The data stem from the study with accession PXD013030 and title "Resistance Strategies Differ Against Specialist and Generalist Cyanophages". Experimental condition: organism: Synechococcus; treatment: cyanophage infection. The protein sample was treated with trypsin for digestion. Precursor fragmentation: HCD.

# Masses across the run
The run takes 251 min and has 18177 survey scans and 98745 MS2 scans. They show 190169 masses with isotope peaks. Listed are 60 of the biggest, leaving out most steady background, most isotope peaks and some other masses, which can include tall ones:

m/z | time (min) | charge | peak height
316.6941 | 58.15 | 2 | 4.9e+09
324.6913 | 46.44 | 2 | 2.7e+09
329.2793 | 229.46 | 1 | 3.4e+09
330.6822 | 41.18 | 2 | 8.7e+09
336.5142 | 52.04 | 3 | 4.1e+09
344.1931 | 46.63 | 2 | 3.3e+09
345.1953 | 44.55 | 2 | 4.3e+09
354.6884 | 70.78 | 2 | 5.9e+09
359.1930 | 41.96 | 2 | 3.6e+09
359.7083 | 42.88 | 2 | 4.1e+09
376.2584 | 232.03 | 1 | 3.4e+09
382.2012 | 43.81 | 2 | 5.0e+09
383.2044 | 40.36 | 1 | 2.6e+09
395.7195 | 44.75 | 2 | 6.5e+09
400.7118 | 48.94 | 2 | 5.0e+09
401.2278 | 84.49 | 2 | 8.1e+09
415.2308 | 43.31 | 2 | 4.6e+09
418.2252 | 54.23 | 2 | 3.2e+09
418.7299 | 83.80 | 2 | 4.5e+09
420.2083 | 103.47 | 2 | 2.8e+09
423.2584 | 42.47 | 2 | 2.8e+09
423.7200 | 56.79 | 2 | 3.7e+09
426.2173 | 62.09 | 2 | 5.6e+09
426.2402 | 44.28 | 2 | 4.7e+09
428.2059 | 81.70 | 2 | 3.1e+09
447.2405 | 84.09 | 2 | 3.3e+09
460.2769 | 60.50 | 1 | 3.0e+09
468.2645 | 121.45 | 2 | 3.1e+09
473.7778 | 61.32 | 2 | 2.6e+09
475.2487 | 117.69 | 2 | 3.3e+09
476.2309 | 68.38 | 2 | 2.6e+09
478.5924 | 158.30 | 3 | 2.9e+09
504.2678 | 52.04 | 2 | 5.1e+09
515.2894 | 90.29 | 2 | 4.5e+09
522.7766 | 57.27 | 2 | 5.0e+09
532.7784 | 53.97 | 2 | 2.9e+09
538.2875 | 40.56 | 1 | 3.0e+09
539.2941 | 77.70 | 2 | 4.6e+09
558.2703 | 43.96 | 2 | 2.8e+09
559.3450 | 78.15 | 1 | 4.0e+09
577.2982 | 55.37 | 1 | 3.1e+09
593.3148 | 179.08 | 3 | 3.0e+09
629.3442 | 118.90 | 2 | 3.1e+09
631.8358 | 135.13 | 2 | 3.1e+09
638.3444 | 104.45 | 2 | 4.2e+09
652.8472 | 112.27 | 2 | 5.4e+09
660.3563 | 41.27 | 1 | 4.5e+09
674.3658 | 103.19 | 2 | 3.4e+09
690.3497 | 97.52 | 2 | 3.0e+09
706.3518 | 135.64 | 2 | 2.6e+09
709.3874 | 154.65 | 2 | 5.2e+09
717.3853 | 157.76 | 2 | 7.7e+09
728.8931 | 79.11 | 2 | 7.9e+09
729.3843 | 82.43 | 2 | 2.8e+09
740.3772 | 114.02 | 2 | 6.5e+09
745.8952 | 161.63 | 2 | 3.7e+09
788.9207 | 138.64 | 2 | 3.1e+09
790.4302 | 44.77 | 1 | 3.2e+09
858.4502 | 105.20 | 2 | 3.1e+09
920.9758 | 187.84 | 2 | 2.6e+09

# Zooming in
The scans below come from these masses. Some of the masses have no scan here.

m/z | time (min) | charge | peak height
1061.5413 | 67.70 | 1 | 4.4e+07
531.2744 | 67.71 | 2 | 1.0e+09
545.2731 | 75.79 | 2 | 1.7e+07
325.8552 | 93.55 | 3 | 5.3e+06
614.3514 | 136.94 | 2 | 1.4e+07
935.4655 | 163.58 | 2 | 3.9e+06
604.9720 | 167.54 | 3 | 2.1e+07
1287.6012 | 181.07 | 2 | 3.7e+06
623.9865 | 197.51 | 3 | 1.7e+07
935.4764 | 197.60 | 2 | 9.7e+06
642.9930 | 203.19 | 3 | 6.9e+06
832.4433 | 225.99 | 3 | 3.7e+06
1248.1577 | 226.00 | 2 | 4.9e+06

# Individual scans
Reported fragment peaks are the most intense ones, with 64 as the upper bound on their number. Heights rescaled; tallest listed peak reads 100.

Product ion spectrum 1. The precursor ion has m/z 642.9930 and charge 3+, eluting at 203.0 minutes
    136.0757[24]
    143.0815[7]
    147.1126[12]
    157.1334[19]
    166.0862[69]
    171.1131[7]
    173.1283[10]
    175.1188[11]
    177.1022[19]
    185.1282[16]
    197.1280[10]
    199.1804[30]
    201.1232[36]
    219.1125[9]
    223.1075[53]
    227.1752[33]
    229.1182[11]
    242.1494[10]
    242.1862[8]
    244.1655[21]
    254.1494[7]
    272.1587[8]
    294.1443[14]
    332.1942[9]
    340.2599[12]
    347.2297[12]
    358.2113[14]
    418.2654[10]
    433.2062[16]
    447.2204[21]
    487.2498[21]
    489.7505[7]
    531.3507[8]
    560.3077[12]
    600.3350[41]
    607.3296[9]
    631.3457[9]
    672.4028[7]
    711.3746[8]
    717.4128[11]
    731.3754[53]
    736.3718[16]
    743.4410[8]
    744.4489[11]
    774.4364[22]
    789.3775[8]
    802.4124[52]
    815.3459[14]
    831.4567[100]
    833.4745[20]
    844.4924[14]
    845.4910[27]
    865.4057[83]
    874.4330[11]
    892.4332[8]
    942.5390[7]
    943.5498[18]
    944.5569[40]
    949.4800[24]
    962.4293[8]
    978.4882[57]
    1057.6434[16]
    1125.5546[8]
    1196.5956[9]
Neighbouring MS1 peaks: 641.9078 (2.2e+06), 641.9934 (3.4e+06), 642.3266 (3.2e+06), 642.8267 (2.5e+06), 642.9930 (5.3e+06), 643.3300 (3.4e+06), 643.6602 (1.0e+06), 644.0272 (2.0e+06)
Labelled peaks: {"147.1126": "y1", "244.1655": "y2", "358.2113": "y3", "487.2498": "y4", "600.3350": "y5", "731.3754": "y6", "802.4124": "y7", "949.4800": "y8", "865.4057": "b7", "433.2062": "b7^2+", "978.4882": "b8", "489.7505": "b8^2+", "1125.5546": "b9", "1196.5956": "b10", "332.1942": "internal IFA"}
Best candidate: VLEH[+57.0215]AEEIFAMIENPK
Reliability: toss-up, 45%
Lower-ranked matches: VLE[+57.0215]HAEEIFAMIENPK, long shot, 15%; [+57.0215]-VLEHAEEIFAMIENPK, long shot, 10%; VLEHAE[+57.0215]EIFAMIENPK, long shot, 5%
The site of the modification is ambiguous.

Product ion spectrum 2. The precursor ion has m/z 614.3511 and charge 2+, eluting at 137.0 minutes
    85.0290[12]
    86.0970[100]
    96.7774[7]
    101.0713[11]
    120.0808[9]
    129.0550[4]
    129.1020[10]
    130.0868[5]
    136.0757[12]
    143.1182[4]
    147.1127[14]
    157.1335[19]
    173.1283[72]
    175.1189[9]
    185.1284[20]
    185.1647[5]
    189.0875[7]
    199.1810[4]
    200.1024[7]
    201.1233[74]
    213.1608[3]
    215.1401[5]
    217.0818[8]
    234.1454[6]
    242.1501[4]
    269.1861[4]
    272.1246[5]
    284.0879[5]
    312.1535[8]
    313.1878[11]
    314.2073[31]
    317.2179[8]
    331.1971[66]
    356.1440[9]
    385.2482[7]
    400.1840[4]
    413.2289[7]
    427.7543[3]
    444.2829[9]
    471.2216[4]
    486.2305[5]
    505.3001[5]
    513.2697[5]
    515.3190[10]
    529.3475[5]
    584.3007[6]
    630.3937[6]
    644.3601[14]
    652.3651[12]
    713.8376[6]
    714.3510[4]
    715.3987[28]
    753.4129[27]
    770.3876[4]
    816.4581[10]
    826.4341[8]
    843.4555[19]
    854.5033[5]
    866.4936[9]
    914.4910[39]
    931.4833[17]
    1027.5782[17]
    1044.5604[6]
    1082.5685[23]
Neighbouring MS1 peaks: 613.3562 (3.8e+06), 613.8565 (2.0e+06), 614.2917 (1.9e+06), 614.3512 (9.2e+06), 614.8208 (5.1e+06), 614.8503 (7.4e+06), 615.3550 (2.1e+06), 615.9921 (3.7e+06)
Labelled peaks: {"147.1127": "y1", "234.1454": "y2", "331.1971": "y3", "444.2829": "y4", "515.3190": "y5", "644.3601": "y6", "715.3987": "y7", "843.4555": "y8", "914.4910": "y9", "1027.5782": "y10", "201.1233": "b2", "314.2073": "b3", "385.2482": "b4", "129.1020": "y1-H2O", "130.0868": "y1-NH3", "313.1878": "y3-H2O", "826.4341": "y8-NH3", "413.2289": "y8-H2O^2+", "173.1283": "a2", "157.1335": "internal LA-CO", "185.1284": "internal LA", "200.1024": "internal AQ", "272.1246": "internal AEA", "400.1840": "internal AQAE", "86.0970": "imm L/I", "101.0713": "imm Q"}
Best candidate: SLLAQAEALPSK
Reliability: near certain, 99%

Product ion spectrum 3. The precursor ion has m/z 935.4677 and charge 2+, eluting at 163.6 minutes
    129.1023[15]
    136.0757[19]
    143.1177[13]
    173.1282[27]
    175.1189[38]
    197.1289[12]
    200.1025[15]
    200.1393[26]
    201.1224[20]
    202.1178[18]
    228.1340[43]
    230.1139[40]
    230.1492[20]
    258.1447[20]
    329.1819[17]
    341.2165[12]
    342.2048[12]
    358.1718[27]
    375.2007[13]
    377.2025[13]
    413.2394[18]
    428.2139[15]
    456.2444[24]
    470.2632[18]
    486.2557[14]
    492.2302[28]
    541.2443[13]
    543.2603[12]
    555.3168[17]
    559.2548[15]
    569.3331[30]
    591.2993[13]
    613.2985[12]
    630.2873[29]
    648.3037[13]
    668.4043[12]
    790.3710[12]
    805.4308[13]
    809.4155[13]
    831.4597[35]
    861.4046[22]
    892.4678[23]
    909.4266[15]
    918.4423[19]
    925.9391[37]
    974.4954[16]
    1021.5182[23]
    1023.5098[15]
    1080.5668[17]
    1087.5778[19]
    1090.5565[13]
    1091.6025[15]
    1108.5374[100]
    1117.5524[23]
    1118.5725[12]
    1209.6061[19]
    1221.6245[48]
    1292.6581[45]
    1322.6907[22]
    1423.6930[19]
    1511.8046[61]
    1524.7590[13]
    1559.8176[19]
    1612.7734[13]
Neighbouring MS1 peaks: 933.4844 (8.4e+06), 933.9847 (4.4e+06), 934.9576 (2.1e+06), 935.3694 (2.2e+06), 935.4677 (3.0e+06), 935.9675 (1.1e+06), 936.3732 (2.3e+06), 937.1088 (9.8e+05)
Labelled peaks: -
Best candidate: no confident match

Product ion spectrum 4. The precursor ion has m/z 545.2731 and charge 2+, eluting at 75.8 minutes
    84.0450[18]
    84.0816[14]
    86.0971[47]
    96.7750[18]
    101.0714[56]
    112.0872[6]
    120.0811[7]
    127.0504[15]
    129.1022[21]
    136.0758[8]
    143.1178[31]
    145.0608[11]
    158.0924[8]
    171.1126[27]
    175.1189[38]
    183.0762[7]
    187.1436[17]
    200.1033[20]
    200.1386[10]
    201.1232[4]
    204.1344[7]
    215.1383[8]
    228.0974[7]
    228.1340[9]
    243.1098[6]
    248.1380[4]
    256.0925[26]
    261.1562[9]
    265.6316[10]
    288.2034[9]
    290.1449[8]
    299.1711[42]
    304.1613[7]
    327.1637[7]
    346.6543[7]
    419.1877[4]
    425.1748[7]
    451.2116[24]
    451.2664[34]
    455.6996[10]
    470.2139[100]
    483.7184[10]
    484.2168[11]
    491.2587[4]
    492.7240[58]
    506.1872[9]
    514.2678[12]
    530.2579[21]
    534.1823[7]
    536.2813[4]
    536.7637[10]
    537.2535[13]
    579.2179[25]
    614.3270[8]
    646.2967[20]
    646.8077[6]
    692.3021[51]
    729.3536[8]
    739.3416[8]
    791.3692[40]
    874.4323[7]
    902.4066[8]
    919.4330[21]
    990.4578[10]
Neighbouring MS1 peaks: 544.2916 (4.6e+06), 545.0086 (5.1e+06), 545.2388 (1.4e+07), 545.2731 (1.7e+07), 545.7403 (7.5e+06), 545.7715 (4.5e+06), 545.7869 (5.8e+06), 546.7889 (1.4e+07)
Labelled peaks: {"175.1189": "y1", "290.1449": "y2", "419.1877": "y3", "579.2179": "y4", "692.3021": "y5", "346.6543": "y5^2+", "791.3692": "y6", "919.4330": "y7", "990.4578": "y8", "171.1126": "b2", "299.1711": "b3", "158.0924": "y1-NH3", "902.4066": "y7-NH3", "451.2116": "y7-H2O^2+", "143.1178": "a2", "84.0450": "imm E-H2O", "86.0971": "imm L/I", "101.0714": "imm Q", "112.0872": "imm R-NH3"}
Best candidate: VAQVLC[+57.0215]ES[+27.9949]R
Reliability: very likely, 90%

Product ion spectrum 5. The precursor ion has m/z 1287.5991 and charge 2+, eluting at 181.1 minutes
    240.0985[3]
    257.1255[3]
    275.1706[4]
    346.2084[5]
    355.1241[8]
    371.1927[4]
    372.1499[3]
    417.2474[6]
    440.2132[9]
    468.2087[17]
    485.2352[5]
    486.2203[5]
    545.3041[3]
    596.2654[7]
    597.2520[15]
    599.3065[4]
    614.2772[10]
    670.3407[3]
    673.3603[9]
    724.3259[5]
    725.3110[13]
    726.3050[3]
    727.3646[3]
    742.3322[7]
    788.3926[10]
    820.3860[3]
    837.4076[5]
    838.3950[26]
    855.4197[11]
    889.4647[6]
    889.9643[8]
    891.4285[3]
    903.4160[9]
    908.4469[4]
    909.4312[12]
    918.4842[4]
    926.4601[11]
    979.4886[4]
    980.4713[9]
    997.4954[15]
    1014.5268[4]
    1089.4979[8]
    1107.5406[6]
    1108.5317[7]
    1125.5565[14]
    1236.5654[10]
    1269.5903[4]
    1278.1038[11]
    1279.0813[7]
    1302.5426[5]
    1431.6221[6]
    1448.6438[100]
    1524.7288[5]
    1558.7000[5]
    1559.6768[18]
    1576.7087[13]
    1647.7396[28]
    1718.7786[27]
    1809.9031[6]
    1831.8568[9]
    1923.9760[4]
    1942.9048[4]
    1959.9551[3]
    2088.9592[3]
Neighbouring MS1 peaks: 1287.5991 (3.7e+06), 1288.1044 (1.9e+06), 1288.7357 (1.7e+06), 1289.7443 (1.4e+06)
Labelled peaks: {"275.1706": "y2", "346.2084": "y3", "417.2474": "y4", "545.3041": "y5", "673.3603": "y6", "788.3926": "y7", "903.4160": "y8", "1089.4979": "y9", "1236.5654": "y10", "1448.6438": "y12", "1576.7087": "y13", "1647.7396": "y14", "1718.7786": "y15", "1831.8568": "y16", "980.4713": "y17^2+", "2088.9592": "y18", "257.1255": "b2", "372.1499": "b3", "485.2352": "b4", "614.2772": "b5", "742.3322": "b6", "855.4197": "b7", "926.4601": "b8", "997.4954": "b9", "1125.5565": "b10", "1431.6221": "y12-NH3", "1558.7000": "y13-H2O", "1559.6768": "y13-NH3", "1942.9048": "y17-NH3", "240.0985": "b2-NH3", "355.1241": "b3-NH3", "468.2087": "b4-NH3", "596.2654": "b5-H2O", "597.2520": "b5-NH3", "724.3259": "b6-H2O", "725.3110": "b6-NH3", "837.4076": "b7-H2O", "838.3950": "b7-NH3", "908.4469": "b8-H2O", "909.4312": "b8-NH3", "979.4886": "b9-H2O", "1107.5406": "b10-H2O", "1108.5317": "b10-NH3", "1278.1038": "precursor-H2O^2+", "371.1927": "internal LEQ", "486.2203": "internal QDLE"}
Best candidate: QQDLEQLAAQPDFWDDQQAAQK picked at isotope +1
Reliability: near certain, 99%

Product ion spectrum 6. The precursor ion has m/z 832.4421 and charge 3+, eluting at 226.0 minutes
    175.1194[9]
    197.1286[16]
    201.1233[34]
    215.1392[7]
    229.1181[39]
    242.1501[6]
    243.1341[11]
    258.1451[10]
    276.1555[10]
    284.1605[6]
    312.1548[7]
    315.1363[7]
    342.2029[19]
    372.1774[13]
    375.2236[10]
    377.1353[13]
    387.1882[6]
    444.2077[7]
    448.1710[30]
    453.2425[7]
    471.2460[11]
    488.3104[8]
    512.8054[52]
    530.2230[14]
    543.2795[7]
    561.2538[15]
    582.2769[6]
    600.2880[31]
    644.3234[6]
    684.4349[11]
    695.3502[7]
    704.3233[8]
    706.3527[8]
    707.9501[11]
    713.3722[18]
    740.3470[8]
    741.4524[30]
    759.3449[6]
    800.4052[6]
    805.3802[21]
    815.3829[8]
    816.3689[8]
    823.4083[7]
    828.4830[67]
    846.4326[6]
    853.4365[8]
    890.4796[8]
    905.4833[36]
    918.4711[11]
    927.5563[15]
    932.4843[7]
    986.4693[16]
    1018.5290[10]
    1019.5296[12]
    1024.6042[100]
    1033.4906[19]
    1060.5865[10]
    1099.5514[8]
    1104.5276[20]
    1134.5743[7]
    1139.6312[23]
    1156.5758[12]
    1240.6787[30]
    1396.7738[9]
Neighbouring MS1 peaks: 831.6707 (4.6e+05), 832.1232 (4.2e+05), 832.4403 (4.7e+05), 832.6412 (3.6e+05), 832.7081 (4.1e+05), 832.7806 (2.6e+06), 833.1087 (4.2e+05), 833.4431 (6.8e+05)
Labelled peaks: {"276.1555": "y2", "375.2236": "y3", "488.3104": "y4", "684.4349": "y6", "741.4524": "y7", "828.4830": "y8", "927.5563": "y9", "1024.6042": "y10", "512.8054": "y10^2+", "1139.6312": "y11", "1240.6787": "y12", "1396.7738": "y14", "229.1181": "b2", "342.2029": "b3", "471.2460": "b4", "600.2880": "b5", "713.3722": "b6", "800.4052": "b7", "986.4693": "b9", "1099.5514": "b10", "1156.5758": "b11", "258.1451": "y2-H2O", "582.2769": "b5-H2O", "853.4365": "b8-H2O", "201.1233": "a2", "197.1286": "internal PV", "215.1392": "internal LE-CO", "243.1341": "internal LE", "284.1605": "internal PVS", "312.1548": "internal DPV", "372.1774": "internal LEE", "387.1882": "internal ISAD"}
Best candidate: DLLEEISADLGVTDPVSGPVLVEK
Reliability: near certain, 99%

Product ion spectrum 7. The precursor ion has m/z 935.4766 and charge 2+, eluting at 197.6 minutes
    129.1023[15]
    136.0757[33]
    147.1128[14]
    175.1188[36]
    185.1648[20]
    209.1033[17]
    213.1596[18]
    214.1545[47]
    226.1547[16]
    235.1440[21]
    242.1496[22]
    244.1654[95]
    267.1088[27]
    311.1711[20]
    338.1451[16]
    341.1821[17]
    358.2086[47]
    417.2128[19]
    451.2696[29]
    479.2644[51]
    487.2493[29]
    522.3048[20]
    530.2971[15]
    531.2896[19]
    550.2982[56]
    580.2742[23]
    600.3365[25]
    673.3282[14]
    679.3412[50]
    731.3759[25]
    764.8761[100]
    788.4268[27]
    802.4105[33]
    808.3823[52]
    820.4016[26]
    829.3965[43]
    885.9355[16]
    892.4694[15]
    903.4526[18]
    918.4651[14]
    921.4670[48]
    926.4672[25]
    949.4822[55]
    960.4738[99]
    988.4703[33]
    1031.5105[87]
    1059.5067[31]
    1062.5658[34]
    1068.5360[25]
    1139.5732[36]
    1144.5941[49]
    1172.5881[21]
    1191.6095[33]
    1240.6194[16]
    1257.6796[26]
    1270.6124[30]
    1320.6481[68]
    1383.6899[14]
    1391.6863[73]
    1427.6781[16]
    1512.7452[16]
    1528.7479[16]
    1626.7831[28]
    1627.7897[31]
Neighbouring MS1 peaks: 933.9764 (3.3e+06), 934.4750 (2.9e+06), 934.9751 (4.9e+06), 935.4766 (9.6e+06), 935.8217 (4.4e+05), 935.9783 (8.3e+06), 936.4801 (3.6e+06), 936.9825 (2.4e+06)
Labelled peaks: {"147.1128": "y1", "244.1654": "y2", "358.2086": "y3", "487.2493": "y4", "600.3365": "y5", "731.3759": "y6", "802.4105": "y7", "949.4822": "y8", "1062.5658": "y9", "1191.6095": "y10", "1320.6481": "y11", "1391.6863": "y12", "1528.7479": "y13", "764.8761": "y13^2+", "829.3965": "y14^2+", "885.9355": "y15^2+", "213.1596": "b2", "479.2644": "b4", "550.2982": "b5", "679.3412": "b6", "808.3823": "b7", "921.4670": "b8", "1068.5360": "b9", "1139.5732": "b10", "1270.6124": "b11", "1383.6899": "b12", "1512.7452": "b13", "1626.7831": "b14", "129.1023": "y1-H2O", "226.1547": "y2-H2O", "341.1821": "y3-NH3", "903.4526": "b8-H2O", "185.1648": "a2", "451.2696": "a4", "522.3048": "a5", "926.4672": "precursor-H2O^2+", "209.1033": "internal HA", "267.1088": "internal EH", "338.1451": "internal EHA", "1627.7897": "b14 isotope"}
Best candidate: VLEHAEEIFAMIENPK
Reliability: near certain, 99%

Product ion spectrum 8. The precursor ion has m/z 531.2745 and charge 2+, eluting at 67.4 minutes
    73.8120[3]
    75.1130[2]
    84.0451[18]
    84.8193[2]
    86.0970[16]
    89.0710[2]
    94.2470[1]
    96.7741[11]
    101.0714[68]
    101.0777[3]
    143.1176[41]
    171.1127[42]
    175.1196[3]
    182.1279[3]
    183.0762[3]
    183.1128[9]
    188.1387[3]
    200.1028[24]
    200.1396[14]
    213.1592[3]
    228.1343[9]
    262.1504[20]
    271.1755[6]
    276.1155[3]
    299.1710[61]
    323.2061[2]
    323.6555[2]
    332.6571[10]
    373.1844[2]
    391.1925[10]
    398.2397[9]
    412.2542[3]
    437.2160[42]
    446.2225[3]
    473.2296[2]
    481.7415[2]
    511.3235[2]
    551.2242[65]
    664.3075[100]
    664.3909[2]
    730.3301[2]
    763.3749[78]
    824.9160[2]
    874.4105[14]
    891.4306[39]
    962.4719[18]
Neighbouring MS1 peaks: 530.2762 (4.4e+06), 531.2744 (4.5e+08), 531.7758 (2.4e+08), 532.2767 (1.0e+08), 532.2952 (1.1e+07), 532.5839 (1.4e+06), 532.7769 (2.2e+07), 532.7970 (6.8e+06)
Against scan 4, the neutral mass is about 28.00 Da lighter. Recurring here: that scan's b2, b3 and y1. Shifted by that mass, divided by the ion's charge: scan 4's y2 to 262.1504, y3 to 391.1925, y4 to 551.2242, y5 to 664.3075, y5^2+ to 332.6571.
Labelled peaks: {"175.1196": "y1", "262.1504": "y2", "391.1925": "y3", "551.2242": "y4", "276.1155": "y4^2+", "664.3075": "y5", "332.6571": "y5^2+", "763.3749": "y6", "891.4306": "y7", "446.2225": "y7^2+", "962.4719": "y8", "481.7415": "y8^2+", "171.1127": "b2", "299.1710": "b3", "398.2397": "b4", "511.3235": "b5", "373.1844": "y3-H2O", "323.6555": "y5-H2O^2+", "874.4105": "y7-NH3", "437.2160": "y7-H2O^2+", "473.2296": "y8-NH3^2+", "143.1176": "a2", "271.1755": "a3", "200.1028": "internal AQ", "200.1396": "internal QV-CO", "213.1592": "internal VL", "228.1343": "internal QV", "412.2542": "internal AQVL", "84.0451": "imm E-H2O", "86.0970": "imm L/I", "101.0714": "imm Q"}
Best candidate: VAQVLC[+57.0215]ESR
Reliability: near certain, 99%

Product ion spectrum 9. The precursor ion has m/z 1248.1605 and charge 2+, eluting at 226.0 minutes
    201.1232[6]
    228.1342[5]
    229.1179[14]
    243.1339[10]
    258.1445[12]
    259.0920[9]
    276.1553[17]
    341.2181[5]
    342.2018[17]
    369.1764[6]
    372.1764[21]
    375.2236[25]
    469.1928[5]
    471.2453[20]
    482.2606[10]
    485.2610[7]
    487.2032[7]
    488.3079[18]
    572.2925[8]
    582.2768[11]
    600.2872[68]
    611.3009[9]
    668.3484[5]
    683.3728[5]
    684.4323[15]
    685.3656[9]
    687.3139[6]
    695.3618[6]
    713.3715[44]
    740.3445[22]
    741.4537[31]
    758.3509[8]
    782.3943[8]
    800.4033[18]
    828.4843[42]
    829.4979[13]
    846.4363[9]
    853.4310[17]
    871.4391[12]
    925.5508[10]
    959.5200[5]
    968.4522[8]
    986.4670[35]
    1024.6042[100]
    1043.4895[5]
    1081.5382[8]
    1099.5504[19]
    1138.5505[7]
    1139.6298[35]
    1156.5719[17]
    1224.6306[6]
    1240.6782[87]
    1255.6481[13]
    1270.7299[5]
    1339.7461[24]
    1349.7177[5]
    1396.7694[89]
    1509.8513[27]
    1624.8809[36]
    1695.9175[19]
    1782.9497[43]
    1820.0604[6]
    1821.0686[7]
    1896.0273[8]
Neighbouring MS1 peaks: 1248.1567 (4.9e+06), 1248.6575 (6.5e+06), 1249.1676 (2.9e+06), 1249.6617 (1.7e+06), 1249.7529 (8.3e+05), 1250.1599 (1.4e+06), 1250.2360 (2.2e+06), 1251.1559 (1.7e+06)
The same neutral mass as scan 6, at another charge and at about the same time. Shared peaks include that scan's y4, y6, y7, y8, y10, y11, y12 and y14.
Labelled peaks: {"276.1553": "y2", "375.2236": "y3", "488.3079": "y4", "684.4323": "y6", "741.4537": "y7", "828.4843": "y8", "1024.6042": "y10", "1139.6298": "y11", "1240.6782": "y12", "1339.7461": "y13", "1396.7694": "y14", "1509.8513": "y15", "1624.8809": "y16", "1695.9175": "y17", "1782.9497": "y18", "1896.0273": "y19", "229.1179": "b2", "342.2018": "b3", "471.2453": "b4", "600.2872": "b5", "713.3715": "b6", "800.4033": "b7", "871.4391": "b8", "986.4670": "b9", "1099.5504": "b10", "1156.5719": "b11", "1255.6481": "b12", "258.1445": "y2-H2O", "582.2768": "b5-H2O", "695.3618": "b6-H2O", "782.3943": "b7-H2O", "853.4310": "b8-H2O", "968.4522": "b9-H2O", "1081.5382": "b10-H2O", "201.1232": "a2", "572.2925": "a5", "243.1339": "internal LE", "259.0920": "internal EE", "372.1764": "internal LEE", "485.2610": "internal LLEE"}
Best candidate: DLLEEISADLGVTDPVSGPVLVEK
Reliability: near certain, 99%

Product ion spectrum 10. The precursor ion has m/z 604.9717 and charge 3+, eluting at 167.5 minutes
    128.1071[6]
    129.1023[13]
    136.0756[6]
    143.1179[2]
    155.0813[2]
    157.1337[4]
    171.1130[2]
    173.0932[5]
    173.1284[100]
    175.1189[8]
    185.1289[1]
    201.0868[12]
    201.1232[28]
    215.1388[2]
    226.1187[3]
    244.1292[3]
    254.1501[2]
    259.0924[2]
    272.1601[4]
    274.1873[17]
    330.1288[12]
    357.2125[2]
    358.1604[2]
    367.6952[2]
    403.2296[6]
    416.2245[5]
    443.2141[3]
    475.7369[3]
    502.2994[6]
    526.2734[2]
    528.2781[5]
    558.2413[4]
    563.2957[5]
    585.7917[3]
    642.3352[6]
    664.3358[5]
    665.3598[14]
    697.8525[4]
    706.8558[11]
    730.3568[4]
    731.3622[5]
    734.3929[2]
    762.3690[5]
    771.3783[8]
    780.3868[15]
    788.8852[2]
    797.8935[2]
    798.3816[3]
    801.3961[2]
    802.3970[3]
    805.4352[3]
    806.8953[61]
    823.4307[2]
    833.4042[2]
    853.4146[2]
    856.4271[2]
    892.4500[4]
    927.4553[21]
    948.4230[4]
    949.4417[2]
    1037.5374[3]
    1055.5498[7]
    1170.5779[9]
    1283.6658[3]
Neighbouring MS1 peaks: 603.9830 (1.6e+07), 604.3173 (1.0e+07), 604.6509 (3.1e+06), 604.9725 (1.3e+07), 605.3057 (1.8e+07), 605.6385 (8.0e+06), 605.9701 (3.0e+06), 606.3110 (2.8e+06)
Labelled peaks: {"175.1189": "y1", "274.1873": "y2", "403.2296": "y3", "502.2994": "y4", "665.3598": "y5", "780.3868": "y6", "927.4553": "y7", "1055.5498": "y8", "528.2781": "y8^2+", "1170.5779": "y9", "585.7917": "y9^2+", "1283.6658": "y10", "642.3352": "y10^2+", "706.8558": "y11^2+", "771.3783": "y12^2+", "806.8953": "y13^2+", "856.4271": "y14^2+", "201.1232": "b2", "272.1601": "b3", "1037.5374": "y8-H2O", "697.8525": "y11-H2O^2+", "797.8935": "y13-H2O^2+", "798.3816": "y13-NH3^2+", "254.1501": "b3-H2O", "173.1284": "a2", "143.1179": "internal VA-CO", "171.1130": "internal VA", "173.0932": "internal AE-CO", "201.0868": "internal AE", "244.1292": "internal DK", "259.0924": "internal EE", "330.1288": "internal AEE", "357.2125": "internal LDK", "358.1604": "internal ELD", "443.2141": "internal AEEL", "136.0756": "imm Y"}
Best candidate: TVAEELDKFDYVEVR
Reliability: near certain, 99%

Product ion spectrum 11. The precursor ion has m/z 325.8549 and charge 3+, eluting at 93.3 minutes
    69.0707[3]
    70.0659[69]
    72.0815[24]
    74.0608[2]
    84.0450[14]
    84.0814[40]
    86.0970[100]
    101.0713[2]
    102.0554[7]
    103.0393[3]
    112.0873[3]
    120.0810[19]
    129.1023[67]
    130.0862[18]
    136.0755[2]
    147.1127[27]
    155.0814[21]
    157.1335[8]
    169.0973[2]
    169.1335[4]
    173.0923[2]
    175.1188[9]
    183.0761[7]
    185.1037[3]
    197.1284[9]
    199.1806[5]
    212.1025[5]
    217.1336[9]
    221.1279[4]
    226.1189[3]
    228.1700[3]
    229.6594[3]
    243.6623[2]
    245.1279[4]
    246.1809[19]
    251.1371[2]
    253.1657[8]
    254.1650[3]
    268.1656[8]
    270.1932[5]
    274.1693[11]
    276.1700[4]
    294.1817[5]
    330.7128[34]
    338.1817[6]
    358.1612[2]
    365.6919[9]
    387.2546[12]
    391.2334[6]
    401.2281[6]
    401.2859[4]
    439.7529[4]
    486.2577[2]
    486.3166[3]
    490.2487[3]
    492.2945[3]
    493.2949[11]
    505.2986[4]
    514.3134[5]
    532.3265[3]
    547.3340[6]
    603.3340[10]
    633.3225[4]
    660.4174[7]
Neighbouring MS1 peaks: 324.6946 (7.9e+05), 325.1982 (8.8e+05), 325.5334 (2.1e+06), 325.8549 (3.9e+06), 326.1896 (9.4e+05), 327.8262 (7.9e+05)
Labelled peaks: {"147.1127": "y1", "74.0608": "y1^2+", "246.1809": "y2", "490.2487": "y4", "603.3340": "y5", "439.7529": "y7^2+", "245.1279": "b2", "365.6919": "b6^2+", "129.1023": "y1-H2O", "130.0862": "y1-NH3", "228.1700": "y2-H2O", "217.1336": "a2", "276.1700": "internal FK", "358.1612": "internal LDE", "486.2577": "internal KLDE", "70.0659": "imm P", "72.0815": "imm V", "84.0450": "imm E-H2O", "84.0814": "imm K-NH3", "86.0970": "imm L/I", "102.0554": "imm E", "120.0810": "imm F"}
Best candidate: PFKLDEVK
Reliability: likely, 75%
Lower-ranked matches: PFKLEDVK, long shot, 5%
More than one sequence is compatible with the scan.

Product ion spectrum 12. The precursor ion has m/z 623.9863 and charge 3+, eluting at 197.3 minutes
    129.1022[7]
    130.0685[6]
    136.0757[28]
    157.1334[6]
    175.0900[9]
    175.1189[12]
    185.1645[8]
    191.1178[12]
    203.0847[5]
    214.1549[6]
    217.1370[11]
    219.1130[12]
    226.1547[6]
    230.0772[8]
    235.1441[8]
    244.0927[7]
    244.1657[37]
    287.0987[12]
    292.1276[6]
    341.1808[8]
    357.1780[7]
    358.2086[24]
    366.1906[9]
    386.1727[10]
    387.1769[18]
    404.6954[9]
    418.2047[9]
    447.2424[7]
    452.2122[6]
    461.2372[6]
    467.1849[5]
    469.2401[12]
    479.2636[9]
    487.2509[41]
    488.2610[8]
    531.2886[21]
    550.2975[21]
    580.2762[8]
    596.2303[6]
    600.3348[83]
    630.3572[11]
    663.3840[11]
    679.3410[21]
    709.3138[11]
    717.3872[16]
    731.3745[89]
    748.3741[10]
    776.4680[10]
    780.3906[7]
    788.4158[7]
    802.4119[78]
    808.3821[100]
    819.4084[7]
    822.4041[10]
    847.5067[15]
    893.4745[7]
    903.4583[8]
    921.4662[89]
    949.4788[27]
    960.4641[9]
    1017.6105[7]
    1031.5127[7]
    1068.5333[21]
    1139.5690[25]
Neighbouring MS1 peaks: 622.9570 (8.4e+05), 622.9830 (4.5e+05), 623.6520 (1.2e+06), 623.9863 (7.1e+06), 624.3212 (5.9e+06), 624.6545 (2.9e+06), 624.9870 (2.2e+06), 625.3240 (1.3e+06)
The same neutral mass as scan 7, in a different charge state and at about the same time. Recurring here: that scan's b10, y2, y3, y4, y5, y6, y7 and y8.
Labelled peaks: {"244.1657": "y2", "358.2086": "y3", "487.2509": "y4", "600.3348": "y5", "731.3745": "y6", "366.1906": "y6^2+", "802.4119": "y7", "949.4788": "y8", "479.2636": "b4", "550.2975": "b5", "679.3410": "b6", "808.3821": "b7", "404.6954": "b7^2+", "921.4662": "b8", "461.2372": "b8^2+", "1068.5333": "b9", "1139.5690": "b10", "129.1022": "y1-H2O", "226.1547": "y2-H2O", "341.1808": "y3-NH3", "469.2401": "y4-H2O", "903.4583": "b8-H2O", "185.1645": "a2", "780.3906": "a7", "893.4745": "a8", "175.0900": "internal AM-CO", "191.1178": "internal FA-CO", "203.0847": "internal AM", "219.1130": "internal FA", "244.0927": "internal EN", "357.1780": "internal IEN", "467.1849": "internal EHAE"}
Best candidate: VLEHAEEIFAMIENPK
Reliability: near certain, 99%

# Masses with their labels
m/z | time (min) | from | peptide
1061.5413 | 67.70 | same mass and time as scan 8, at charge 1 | VAQVLC[+57.0215]ESR
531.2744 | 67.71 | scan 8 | VAQVLC[+57.0215]ESR
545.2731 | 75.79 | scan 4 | VAQVLC[+57.0215]ES[+27.9949]R
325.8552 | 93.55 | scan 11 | PFKLDEVK (uncertain)
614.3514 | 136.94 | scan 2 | SLLAQAEALPSK
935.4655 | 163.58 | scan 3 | not assigned
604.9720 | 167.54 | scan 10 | TVAEELDKFDYVEVR
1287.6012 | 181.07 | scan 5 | QQDLEQLAAQPDFWDDQQAAQK picked at isotope +1
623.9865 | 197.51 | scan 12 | VLEHAEEIFAMIENPK
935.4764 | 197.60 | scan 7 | VLEHAEEIFAMIENPK
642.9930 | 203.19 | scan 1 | VLEH[+57.0215]AEEIFAMIENPK (only a guess)
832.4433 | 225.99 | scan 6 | DLLEEISADLGVTDPVSGPVLVEK
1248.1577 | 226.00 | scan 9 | DLLEEISADLGVTDPVSGPVLVEK